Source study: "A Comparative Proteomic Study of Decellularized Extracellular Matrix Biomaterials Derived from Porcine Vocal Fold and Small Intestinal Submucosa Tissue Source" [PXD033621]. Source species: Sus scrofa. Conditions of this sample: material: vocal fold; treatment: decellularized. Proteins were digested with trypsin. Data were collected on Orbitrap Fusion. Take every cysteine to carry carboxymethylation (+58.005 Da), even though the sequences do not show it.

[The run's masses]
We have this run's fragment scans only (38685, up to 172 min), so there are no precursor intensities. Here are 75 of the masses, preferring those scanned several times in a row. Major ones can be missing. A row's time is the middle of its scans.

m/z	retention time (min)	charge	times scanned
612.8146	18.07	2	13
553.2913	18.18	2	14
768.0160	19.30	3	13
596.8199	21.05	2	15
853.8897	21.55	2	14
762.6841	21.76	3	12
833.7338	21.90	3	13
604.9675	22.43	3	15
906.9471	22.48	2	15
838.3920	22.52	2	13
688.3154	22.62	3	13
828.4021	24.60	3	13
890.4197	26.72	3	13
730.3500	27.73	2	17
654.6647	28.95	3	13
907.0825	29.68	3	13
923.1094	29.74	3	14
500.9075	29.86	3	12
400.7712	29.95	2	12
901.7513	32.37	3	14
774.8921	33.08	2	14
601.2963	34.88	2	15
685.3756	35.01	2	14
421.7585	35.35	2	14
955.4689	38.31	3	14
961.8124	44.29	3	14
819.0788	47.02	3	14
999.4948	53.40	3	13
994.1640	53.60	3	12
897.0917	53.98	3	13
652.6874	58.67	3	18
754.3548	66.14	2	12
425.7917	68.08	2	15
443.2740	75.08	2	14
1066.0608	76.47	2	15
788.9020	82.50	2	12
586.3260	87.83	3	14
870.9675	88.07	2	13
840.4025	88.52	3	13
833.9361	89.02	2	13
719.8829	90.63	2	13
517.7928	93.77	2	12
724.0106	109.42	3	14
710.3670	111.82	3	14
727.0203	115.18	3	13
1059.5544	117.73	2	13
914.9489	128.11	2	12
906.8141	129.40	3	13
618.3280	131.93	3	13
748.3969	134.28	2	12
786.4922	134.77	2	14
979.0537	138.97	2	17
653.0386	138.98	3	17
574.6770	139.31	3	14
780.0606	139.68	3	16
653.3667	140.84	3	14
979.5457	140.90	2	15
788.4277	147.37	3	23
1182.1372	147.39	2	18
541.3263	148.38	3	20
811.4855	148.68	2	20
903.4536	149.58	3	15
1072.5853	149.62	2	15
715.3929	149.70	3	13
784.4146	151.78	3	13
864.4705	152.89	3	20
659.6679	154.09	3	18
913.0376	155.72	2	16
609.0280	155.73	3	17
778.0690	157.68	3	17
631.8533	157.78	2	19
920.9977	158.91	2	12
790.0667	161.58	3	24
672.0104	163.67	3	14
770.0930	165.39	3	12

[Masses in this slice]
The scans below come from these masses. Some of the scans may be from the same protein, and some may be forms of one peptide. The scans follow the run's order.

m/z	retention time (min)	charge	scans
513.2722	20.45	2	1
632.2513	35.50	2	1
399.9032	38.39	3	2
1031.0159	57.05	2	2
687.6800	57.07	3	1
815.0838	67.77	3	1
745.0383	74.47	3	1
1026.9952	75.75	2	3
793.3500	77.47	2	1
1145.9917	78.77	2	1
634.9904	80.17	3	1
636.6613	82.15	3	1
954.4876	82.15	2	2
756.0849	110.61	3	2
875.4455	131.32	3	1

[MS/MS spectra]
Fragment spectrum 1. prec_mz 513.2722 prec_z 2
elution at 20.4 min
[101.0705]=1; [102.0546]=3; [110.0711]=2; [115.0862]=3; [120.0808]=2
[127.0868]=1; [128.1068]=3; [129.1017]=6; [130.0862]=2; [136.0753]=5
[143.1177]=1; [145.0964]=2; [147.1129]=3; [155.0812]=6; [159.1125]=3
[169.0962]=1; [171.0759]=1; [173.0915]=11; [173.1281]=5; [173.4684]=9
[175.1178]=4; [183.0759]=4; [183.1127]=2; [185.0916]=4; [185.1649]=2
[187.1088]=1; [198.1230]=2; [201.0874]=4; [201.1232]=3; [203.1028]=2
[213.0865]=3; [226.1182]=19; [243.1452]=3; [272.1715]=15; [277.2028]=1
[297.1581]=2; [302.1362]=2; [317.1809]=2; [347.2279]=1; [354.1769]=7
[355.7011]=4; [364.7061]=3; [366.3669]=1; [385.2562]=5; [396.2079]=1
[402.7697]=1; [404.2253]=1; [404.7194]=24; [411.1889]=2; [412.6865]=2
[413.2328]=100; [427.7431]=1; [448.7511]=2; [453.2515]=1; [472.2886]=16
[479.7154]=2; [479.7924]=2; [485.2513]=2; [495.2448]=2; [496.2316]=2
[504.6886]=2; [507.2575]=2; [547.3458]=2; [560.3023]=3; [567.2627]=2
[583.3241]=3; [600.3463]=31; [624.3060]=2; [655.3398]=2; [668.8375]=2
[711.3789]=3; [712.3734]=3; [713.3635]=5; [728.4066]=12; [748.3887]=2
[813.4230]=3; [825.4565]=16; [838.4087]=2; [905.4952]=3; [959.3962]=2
Interpretation: EAPQQSLPR [high, 99%]
Ion assignments:
101.0705  immonium Q
102.0546  a1
169.0962  int AP
173.0915  a2
173.1281  int SL-CO
175.1178  y1
183.0759  b2-H2O
183.1127  int SL-H2O
198.1230  int PQ-CO
201.0874  b2
201.1232  int SL
226.1182  int PQ
272.1715  y2
297.1581  int APQ
354.1769  int PQQ
355.7011  y6-H2O^2
364.7061  y6^2
385.2562  y3
404.2253  y7-H2O^2
404.7194  y7-NH3^2
413.2328  y7^2
448.7511  y8^2
472.2886  y4
583.3241  y5-NH3
600.3463  y5
711.3789  y6-NH3
728.4066  y6
825.4565  y7

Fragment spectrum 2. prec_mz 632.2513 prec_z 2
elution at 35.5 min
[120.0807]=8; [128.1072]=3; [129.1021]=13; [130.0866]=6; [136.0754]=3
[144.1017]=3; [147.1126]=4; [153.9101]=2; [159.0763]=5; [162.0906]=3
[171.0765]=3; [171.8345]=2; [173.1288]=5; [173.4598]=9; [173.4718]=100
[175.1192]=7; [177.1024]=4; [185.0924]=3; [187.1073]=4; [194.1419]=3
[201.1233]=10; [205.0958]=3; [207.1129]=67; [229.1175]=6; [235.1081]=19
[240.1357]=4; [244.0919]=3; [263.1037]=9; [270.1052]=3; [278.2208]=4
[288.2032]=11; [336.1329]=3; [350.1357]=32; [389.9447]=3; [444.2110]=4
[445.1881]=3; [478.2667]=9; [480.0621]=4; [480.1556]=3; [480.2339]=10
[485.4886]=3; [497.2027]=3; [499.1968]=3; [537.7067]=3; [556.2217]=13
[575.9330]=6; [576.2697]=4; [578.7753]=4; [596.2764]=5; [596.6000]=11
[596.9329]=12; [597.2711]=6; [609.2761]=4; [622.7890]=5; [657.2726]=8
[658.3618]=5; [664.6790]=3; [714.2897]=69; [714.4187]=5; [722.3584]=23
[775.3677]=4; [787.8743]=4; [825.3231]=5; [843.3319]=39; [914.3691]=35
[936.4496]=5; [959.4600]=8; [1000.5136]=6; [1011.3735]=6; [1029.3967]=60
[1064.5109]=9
Interpretation: SFDAEGTGYCR [high, 99%]
Ion assignments:
120.0807  immonium F
136.0754  immonium Y
159.0763  int GT
175.1192  y1
207.1129  a2
235.1081  b2
263.1037  int FD
336.1329  y2
350.1357  b3
499.1968  y3
556.2217  y4
657.2726  y5
714.2897  y6
825.3231  y7-H2O
843.3319  y7
914.3691  y8
1029.3967  y9

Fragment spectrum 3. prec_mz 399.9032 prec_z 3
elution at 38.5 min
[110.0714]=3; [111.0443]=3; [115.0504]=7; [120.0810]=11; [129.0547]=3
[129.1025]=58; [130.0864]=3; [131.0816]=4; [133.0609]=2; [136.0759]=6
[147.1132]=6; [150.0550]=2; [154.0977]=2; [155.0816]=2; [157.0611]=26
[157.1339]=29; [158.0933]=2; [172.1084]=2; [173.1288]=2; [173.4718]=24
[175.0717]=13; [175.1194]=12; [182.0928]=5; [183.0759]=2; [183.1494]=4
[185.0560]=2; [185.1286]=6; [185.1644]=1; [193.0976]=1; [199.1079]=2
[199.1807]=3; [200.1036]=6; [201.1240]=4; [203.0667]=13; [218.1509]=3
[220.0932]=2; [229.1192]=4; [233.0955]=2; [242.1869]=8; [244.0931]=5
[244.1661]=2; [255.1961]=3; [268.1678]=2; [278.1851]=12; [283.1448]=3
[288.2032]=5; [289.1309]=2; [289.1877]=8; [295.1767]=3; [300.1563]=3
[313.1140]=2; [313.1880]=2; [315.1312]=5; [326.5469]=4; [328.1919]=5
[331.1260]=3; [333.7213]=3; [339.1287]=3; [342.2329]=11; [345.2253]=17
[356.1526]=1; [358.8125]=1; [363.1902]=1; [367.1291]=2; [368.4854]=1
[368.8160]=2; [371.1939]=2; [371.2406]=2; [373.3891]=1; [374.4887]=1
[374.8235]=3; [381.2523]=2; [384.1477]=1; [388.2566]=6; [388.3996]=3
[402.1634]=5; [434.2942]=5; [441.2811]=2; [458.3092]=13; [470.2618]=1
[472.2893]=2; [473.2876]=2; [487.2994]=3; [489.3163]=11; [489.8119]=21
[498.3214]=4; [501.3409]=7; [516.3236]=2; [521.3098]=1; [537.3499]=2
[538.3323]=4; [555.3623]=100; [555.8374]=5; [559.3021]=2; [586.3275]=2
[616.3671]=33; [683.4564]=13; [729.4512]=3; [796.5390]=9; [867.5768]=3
Interpretation: SDQALKPLGLR [high, 99%]
Ion assignments:
157.1339  int AL-CO
158.0933  y1-NH3
172.1084  int QA-CO
175.0717  a2
175.1194  y1
185.0560  b2-H2O
185.1286  int AL
200.1036  int QA
203.0667  b2
242.1869  int LK
244.0931  int DQ
268.1678  int PLG
278.1851  y5^2
288.2032  y2
313.1140  b3-H2O
313.1880  int QAL
315.1312  int DQA
331.1260  b3
333.7213  y6-NH3^2
342.2329  y6^2
345.2253  y3
381.2523  int PLGL
384.1477  b4-H2O
402.1634  b4
434.2942  y8^2
441.2811  y4-NH3
458.3092  y4
489.8119  y9-NH3^2
498.3214  y9^2
538.3323  y5-NH3
555.3623  y5
555.8374  y10^2
683.4564  y6
796.5390  y7
867.5768  y8

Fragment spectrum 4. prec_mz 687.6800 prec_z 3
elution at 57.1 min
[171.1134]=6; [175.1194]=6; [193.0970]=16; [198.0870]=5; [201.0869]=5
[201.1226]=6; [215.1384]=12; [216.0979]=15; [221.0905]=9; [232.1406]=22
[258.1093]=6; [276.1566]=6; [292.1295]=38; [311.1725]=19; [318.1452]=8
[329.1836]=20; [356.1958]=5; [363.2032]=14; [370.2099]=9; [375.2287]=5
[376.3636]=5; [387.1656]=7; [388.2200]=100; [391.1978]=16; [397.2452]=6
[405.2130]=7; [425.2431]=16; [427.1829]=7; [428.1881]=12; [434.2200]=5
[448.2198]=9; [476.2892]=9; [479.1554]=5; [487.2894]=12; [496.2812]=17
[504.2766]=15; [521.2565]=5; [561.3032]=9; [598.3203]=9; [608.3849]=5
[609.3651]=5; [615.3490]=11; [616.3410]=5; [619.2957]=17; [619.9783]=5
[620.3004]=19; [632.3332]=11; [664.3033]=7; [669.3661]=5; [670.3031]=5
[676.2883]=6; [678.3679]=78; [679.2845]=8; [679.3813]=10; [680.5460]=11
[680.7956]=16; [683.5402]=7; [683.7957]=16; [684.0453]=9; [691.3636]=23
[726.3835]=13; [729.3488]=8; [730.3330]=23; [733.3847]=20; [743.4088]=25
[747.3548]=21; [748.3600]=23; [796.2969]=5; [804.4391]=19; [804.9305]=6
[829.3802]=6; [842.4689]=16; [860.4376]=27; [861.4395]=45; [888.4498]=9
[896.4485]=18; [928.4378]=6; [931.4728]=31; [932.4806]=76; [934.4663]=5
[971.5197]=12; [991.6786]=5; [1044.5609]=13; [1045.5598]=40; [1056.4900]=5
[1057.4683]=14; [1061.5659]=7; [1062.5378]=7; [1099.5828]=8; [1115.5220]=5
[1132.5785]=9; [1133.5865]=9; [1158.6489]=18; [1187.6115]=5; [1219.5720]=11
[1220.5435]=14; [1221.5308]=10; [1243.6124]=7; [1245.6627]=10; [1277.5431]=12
Interpretation: GYAVLGGEAGSQEVQQVPGSK [high, 99%]
Ion assignments:
193.0970  a2
198.0870  int AGS-H2O
216.0979  int AGS
221.0905  b2
258.1093  int GEA
292.1295  b3
356.1958  int VQQ
363.2032  y7-H2O^2
370.2099  y4-H2O
388.2200  y4
391.1978  b4
476.2892  a5
487.2894  y5
504.2766  b5
561.3032  b6
598.3203  y6-NH3
615.3490  y6
726.3835  y7-NH3
729.3488  b8-H2O
743.4088  y7
747.3548  b8
842.4689  y8
971.5197  y9
1099.5828  y10
1219.5720  b13
1243.6124  y12

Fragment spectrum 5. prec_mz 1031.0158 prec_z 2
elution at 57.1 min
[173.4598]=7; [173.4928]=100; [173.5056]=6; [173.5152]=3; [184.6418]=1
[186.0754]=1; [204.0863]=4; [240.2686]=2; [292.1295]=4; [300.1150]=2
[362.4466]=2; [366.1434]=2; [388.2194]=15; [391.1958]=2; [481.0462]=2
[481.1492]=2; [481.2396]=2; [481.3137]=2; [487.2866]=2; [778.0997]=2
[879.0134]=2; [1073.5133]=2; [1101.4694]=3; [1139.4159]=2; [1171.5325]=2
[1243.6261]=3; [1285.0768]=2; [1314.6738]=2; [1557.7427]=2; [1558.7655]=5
Same neutral mass as scan 4, in a different charge state and at about the same time. The peaks in common include that scan's b3, b4, y4, y5 and y12.
Interpretation: GYAVLGGEAGSQEVQQVPGSK [fairly high, 90%]
Ion assignments:
292.1295  b3
388.2194  y4
391.1958  b4
487.2866  y5
1243.6261  y12
1314.6738  y13
1557.7427  y16

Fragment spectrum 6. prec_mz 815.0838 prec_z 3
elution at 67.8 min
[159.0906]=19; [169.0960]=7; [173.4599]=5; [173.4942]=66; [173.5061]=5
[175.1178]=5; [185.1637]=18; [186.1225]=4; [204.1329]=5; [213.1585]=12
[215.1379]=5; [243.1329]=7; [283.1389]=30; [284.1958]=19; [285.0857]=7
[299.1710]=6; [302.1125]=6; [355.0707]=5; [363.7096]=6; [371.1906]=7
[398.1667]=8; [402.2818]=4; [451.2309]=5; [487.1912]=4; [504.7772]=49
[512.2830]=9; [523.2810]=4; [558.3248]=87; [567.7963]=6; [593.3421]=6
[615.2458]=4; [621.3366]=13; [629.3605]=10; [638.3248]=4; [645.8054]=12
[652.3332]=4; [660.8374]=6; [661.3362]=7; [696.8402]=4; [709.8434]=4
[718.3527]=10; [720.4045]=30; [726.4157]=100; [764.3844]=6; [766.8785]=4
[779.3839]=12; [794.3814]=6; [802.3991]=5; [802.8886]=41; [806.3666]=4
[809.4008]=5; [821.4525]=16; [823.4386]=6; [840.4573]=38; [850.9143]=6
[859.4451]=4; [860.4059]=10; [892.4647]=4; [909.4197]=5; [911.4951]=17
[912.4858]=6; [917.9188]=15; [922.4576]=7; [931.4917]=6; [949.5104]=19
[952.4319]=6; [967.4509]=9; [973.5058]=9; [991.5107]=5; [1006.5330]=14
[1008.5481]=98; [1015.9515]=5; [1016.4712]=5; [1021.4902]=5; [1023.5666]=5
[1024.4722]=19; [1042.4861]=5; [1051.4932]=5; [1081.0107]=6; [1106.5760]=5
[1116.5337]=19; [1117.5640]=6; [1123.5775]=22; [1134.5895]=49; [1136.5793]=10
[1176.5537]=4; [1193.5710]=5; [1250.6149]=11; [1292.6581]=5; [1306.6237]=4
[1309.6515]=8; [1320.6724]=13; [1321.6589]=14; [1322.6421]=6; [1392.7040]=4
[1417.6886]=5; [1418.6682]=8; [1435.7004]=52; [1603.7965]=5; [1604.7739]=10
Interpretation: LEQLHVTQGQWDPANPAPGSLGK [high, 99%]
Ion assignments:
159.0906  immonium W
169.0960  int PA
186.1225  y2-H2O
204.1329  y2
215.1379  a2
243.1329  b2
283.1389  int PAN
302.1125  int WD
363.7096  y8^2
371.1906  b3
398.1667  int DPAN
451.2309  int PANPA
487.1912  int GQWD
504.7772  y11^2
558.3248  y6
567.7963  b10^2
593.3421  a5
621.3366  b5
629.3605  y7
660.8374  b11^2
661.3362  b11^2 iso1
709.8434  b12-NH3^2
718.3527  b12^2
720.4045  b6
726.4157  y8
766.8785  b13^2
802.3991  b14^2
802.8886  y16-H2O^2
809.4008  p-NH3^3
821.4525  b7
823.4386  y9-NH3
840.4573  y9
911.4951  y10
931.4917  b8-H2O
949.5104  b8
1006.5330  b9
1008.5481  y11
1117.5640  b10-NH3
1123.5775  y12
1134.5895  b10
1309.6515  y13
1320.6724  b11
1417.6886  b12-H2O
1418.6682  b12-NH3
1435.7004  b12
1603.7965  b14
1604.7739  y16-H2O

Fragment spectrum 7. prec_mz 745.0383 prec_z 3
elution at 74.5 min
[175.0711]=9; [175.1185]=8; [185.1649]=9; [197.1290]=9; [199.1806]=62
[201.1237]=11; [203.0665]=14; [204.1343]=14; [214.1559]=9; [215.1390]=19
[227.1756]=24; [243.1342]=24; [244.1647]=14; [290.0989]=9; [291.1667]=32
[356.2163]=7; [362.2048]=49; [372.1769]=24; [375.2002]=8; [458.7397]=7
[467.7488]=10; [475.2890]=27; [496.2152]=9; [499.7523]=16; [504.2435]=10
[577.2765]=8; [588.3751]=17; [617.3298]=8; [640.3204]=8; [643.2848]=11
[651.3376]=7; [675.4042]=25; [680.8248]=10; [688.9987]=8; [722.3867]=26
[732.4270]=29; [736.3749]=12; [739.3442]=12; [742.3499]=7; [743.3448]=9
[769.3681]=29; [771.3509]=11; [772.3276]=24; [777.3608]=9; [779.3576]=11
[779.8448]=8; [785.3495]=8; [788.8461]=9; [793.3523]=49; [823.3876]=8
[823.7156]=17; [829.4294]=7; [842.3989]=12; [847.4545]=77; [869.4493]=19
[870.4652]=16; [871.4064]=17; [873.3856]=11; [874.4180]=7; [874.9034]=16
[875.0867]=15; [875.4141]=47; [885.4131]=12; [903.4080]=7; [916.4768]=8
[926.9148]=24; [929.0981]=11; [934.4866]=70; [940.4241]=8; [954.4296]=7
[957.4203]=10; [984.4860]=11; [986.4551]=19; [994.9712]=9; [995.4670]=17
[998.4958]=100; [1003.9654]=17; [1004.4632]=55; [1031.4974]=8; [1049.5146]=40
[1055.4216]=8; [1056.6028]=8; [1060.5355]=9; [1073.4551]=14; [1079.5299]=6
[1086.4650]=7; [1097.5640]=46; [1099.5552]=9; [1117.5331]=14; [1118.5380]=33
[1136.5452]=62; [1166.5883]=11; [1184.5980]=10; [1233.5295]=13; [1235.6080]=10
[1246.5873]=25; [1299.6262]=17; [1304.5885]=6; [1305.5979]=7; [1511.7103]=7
Interpretation: LLEASHAFEVSDSN(deam)GSLIASGK [high, 99%]
Ion assignments:
175.0711  int SD-CO
199.1806  a2
201.1237  int SL
203.0665  int SD
204.1343  y2
215.1390  int LE-CO
227.1756  b2
243.1342  int LE
290.0989  int SDS
291.1667  y3
356.2163  b3
362.2048  y4
458.7397  y10-H2O^2
467.7488  y10^2
475.2890  y5
499.7523  b9^2
588.3751  y6
675.4042  y7
722.3867  b7
732.4270  y8
771.3509  b15-NH3^2
847.4545  y9
869.4493  b8
871.4064  b17-NH3^2
916.4768  y10-H2O
934.4866  y10
994.9712  y20-H2O^2
995.4670  y20-NH3^2
998.4958  b9
1003.9654  y20^2
1031.4974  y11-H2O
1049.5146  y11
1097.5640  b10
1118.5380  y12-H2O
1136.5452  y12
1166.5883  b11-H2O
1184.5980  b11
1235.6080  y13
1299.6262  b12
1511.7103  y15

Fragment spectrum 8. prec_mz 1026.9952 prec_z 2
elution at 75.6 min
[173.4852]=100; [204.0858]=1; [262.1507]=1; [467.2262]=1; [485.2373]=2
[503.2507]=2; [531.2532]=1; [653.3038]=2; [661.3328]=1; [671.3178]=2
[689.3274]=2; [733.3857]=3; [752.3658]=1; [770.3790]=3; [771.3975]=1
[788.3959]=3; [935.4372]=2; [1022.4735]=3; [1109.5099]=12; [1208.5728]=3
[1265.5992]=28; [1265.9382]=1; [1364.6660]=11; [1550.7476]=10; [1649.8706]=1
Interpretation: GTSTGVWVGVSSSDASEALSR [fairly high, 90%]
Ion assignments:
262.1507  y2
485.2373  b6-H2O
503.2507  b6
661.3328  a7
671.3178  b7-H2O
689.3274  b7
733.3857  y7
770.3790  b8-H2O
788.3959  b8
935.4372  y9
1022.4735  y10
1109.5099  y11
1208.5728  y12
1265.5992  y13
1364.6660  y14
1550.7476  y15

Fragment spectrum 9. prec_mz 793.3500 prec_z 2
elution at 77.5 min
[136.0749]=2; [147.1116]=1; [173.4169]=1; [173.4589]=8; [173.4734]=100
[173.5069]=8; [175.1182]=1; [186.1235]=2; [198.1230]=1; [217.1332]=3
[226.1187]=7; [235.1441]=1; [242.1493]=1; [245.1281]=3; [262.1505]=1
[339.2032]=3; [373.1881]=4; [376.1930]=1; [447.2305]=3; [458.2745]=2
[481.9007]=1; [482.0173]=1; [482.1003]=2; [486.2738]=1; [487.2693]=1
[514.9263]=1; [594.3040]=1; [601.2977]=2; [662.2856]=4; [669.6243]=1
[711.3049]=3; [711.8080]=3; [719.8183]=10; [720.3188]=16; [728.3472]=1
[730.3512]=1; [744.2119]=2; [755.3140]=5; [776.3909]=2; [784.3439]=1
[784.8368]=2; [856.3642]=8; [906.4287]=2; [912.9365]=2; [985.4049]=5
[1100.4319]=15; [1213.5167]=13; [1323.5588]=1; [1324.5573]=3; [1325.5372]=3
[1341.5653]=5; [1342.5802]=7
Interpretation: FPQLDETCFANSR [high, 99%]
Ion assignments:
175.1182  y1
217.1332  a2
245.1281  b2
262.1505  y2
339.2032  int PQL
373.1881  b3
376.1930  y3
447.2305  y4
458.2745  a4
486.2738  b4
594.3040  y5
601.2977  b5
662.2856  y11-H2O^2
711.3049  y12-NH3^2
711.8080  y12-NH3^2 iso1
719.8183  y12^2
720.3188  y12^2 iso1
730.3512  b6
755.3140  y6
784.3439  p-H2O^2
784.8368  p-NH3^2
856.3642  y7
985.4049  y8
1100.4319  y9
1213.5167  y10
1323.5588  y11-H2O
1324.5573  b11
1341.5653  y11
1342.5802  y11 iso1

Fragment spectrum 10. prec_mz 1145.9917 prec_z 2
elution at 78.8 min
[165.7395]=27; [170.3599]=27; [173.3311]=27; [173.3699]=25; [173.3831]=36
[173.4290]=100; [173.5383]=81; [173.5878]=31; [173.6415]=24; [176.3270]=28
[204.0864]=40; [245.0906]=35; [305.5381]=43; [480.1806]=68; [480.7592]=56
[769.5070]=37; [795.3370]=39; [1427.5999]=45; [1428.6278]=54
Interpretation: TGGAYGEDLGADYNLSQVCDGK [low, 60%]
Ion assignments:
480.1806  y4
1427.5999  y13

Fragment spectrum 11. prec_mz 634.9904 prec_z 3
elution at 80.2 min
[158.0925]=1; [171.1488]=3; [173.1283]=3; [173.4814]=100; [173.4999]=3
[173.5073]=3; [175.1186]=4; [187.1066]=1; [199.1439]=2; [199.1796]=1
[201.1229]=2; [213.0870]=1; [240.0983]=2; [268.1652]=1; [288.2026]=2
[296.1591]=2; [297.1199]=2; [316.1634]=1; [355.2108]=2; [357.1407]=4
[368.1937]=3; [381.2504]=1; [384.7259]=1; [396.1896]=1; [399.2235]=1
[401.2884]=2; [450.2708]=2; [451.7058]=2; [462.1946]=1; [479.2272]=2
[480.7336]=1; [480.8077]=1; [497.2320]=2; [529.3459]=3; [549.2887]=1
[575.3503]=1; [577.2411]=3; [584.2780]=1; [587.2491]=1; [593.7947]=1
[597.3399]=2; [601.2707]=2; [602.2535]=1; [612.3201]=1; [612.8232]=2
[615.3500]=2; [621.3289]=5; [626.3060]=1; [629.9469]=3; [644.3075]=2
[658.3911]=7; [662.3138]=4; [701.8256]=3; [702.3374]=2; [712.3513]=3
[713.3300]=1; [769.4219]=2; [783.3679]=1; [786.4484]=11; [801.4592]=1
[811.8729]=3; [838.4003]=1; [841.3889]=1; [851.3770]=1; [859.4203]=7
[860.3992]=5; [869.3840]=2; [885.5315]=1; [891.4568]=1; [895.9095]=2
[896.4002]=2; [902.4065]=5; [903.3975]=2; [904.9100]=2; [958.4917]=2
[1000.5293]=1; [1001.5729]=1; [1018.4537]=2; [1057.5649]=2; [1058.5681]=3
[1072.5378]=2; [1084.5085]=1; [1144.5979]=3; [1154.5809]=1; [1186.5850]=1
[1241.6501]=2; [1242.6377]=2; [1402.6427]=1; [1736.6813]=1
Interpretation: EQGVTFPSGDVQEQLIR [high, 99%]
Ion assignments:
158.0925  y1-NH3
175.1186  y1
240.0983  b2-H2O
288.2026  y2
297.1199  b3-H2O
357.1407  int PSGD
384.7259  y6-H2O^2
396.1896  b4-H2O
401.2884  y3
497.2320  b5-H2O
529.3459  y4
612.3201  y11-H2O^2
612.8232  y11-NH3^2
621.3289  y11^2
644.3075  b6-H2O
658.3911  y5
662.3138  b6
769.4219  y6-NH3
786.4484  y6
1018.4537  b10
1057.5649  y9
1058.5681  y9 iso1
1144.5979  y10
1241.6501  y11
Probable co-eluting peptide: VVTVFSVADGYSENNVFYGHHAK, charge 4, m/z 635.81; its peaks: b2 199.1439, y3 355.2108, y5 549.2887, y6 712.3513, y7 859.4203, y8 958.4917, y9 1072.5378, y10 1186.5850, y12 1402.6427

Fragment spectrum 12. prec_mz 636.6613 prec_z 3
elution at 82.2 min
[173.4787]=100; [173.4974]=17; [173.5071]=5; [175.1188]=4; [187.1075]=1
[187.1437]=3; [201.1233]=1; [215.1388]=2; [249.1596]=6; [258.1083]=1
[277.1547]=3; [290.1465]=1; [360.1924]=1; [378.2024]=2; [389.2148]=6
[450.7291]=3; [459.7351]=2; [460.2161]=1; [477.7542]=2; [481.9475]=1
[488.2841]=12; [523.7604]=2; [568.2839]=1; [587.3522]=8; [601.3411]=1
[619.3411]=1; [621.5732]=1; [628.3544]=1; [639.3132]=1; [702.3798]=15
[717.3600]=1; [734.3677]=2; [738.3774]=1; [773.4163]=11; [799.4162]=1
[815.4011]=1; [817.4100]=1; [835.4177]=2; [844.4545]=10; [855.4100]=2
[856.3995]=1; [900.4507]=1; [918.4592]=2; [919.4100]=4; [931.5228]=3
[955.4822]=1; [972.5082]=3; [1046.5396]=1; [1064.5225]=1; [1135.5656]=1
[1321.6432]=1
Interpretation: LYTLQDTTQAADVVVDR [high, 99%]
Ion assignments:
175.1188  y1
249.1596  a2
258.1083  int AAD
277.1547  b2
290.1465  y2
360.1924  b3-H2O
378.2024  b3
389.2148  y3
477.7542  y9-H2O^2
488.2841  y4
587.3522  y5
601.3411  b5-H2O
619.3411  b5
702.3798  y6
734.3677  b6
773.4163  y7
817.4100  b7-H2O
835.4177  b7
844.4545  y8
918.4592  b8-H2O
955.4822  y9-NH3
972.5082  y9
1064.5225  b9
1135.5656  b10

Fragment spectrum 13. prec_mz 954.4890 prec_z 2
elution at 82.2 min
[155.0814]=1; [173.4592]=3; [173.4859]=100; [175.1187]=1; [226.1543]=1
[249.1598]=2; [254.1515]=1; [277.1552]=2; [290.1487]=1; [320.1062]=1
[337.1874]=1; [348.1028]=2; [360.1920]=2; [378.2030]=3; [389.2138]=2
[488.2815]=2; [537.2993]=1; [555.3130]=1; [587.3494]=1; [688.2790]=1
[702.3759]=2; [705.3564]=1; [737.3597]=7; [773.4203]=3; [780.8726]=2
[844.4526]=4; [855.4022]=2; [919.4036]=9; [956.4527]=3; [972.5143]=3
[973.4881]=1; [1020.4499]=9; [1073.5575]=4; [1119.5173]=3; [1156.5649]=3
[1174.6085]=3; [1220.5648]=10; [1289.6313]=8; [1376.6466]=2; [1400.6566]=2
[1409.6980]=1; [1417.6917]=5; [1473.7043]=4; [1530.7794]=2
Same neutral mass as scan 12, at another charge and at about the same time. Recurring here: that scan's y2, y3, y4, y5, y6, y7, y8 and y9.
Interpretation: LYTLQDTTQAADVVVDR [high, 99%]
Ion assignments:
175.1187  y1
249.1598  a2
277.1552  b2
290.1487  y2
360.1920  b3-H2O
378.2030  b3
389.2138  y3
488.2815  y4
587.3494  y5
702.3759  y6
773.4203  y7
844.4526  y8
972.5143  y9
1073.5575  y10
1174.6085  y11
1289.6313  y12
1400.6566  y13-NH3
1417.6917  y13
1530.7794  y14
Probable co-eluting peptide: CWSPGVTVTPEM(ox)CPIR, charge 2, m/z 954.42; its peaks: b2 348.1028, b6 688.2790, y7 919.4036, y8 1020.4499, y9 1119.5173, y10 1220.5648, y12 1376.6466, y13 1473.7043

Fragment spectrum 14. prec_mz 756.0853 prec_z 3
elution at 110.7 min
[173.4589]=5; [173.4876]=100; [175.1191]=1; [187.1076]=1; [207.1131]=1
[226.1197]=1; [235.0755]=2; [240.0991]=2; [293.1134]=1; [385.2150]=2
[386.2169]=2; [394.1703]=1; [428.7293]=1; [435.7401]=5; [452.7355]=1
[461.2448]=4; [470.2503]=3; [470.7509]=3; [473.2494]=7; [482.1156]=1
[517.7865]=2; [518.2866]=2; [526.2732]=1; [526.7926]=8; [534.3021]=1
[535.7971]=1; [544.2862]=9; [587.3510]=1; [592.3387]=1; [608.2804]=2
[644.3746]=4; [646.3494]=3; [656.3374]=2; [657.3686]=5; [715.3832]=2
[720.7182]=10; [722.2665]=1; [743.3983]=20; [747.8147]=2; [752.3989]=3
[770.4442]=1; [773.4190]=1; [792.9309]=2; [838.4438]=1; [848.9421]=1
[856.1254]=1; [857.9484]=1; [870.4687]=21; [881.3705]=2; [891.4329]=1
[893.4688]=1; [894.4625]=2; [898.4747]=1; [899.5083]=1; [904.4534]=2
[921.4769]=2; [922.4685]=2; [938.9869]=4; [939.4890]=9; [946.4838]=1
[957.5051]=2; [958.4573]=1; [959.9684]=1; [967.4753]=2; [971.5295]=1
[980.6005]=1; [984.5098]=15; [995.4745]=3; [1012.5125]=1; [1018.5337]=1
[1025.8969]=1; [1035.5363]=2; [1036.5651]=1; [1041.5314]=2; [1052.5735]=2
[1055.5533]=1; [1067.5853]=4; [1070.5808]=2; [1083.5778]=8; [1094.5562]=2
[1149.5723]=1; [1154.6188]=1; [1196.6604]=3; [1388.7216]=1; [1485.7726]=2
Interpretation: QQATLNLSTLLVNPEGPTLTR [high, 99%]
Ion assignments:
175.1191  y1
240.0991  b2-NH3
435.7401  y8^2
587.3510  y5
644.3746  y6
656.3374  b6
752.3989  b7-NH3
773.4190  y7
838.4438  b8-H2O
870.4687  y8
939.4890  b9-H2O
957.5051  b9
967.4753  y9-NH3
984.5098  y9
1052.5735  b10-H2O
1070.5808  b10
1083.5778  y10
1196.6604  y11

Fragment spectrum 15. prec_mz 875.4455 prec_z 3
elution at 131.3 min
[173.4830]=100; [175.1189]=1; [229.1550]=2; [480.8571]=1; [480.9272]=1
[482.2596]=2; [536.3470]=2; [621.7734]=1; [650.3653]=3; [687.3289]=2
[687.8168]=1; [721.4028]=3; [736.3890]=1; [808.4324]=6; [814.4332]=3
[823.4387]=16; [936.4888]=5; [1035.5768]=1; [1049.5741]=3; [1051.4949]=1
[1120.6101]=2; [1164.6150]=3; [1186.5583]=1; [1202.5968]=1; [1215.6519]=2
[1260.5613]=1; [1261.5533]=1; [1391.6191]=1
Interpretation: GPSITIDTACSSSLLALQSAYQAIR [fairly high, 90%]
Ion assignments:
175.1189  y1
650.3653  y5
721.4028  y6
808.4324  y7
936.4888  y8
1049.5741  y9
1120.6101  y10

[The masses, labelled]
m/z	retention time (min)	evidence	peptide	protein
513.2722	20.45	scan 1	EAPQQSLPR	FASN
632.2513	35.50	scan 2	SFDAEGTGYCR	FASN
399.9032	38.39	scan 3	SDQALKPLGLR	FASN
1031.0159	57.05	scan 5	GYAVLGGEAGSQEVQQVPGSK	FASN
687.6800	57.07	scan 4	GYAVLGGEAGSQEVQQVPGSK	FASN
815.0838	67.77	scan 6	LEQLHVTQGQWDPANPAPGSLGK	FASN
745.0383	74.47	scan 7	LLEASHAFEVSDSN(deam)GSLIASGK	FASN
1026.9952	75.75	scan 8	GTSTGVWVGVSSSDASEALSR	FASN
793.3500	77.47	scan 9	FPQLDETCFANSR	FASN
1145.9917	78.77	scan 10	TGGAYGEDLGADYNLSQVCDGK (uncertain)	FASN, if the peptide is right
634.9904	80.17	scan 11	EQGVTFPSGDVQEQLIR	FASN
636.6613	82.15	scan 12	LYTLQDTTQAADVVVDR	FASN
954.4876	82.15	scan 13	LYTLQDTTQAADVVVDR	FASN
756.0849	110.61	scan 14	QQATLNLSTLLVNPEGPTLTR	FASN
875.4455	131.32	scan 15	GPSITIDTACSSSLLALQSAYQAIR	FASN

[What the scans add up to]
- Scans 1, 2, 3, 4, 5, 6, 7, 8, 9, 11, 12, 13, 14 and 15: 12 peptides of Fatty acid synthase (FASN, A0A8D1BP89). These scans cover residues 102-122, 152-176, 214-224, 258-274, 469-489, 523-533, 937-958, 1068-1084, 1174-1182, 1289-1311, 1712-1724 and 2214-2234 of its 2512 residues. Scan 10 may belong here too.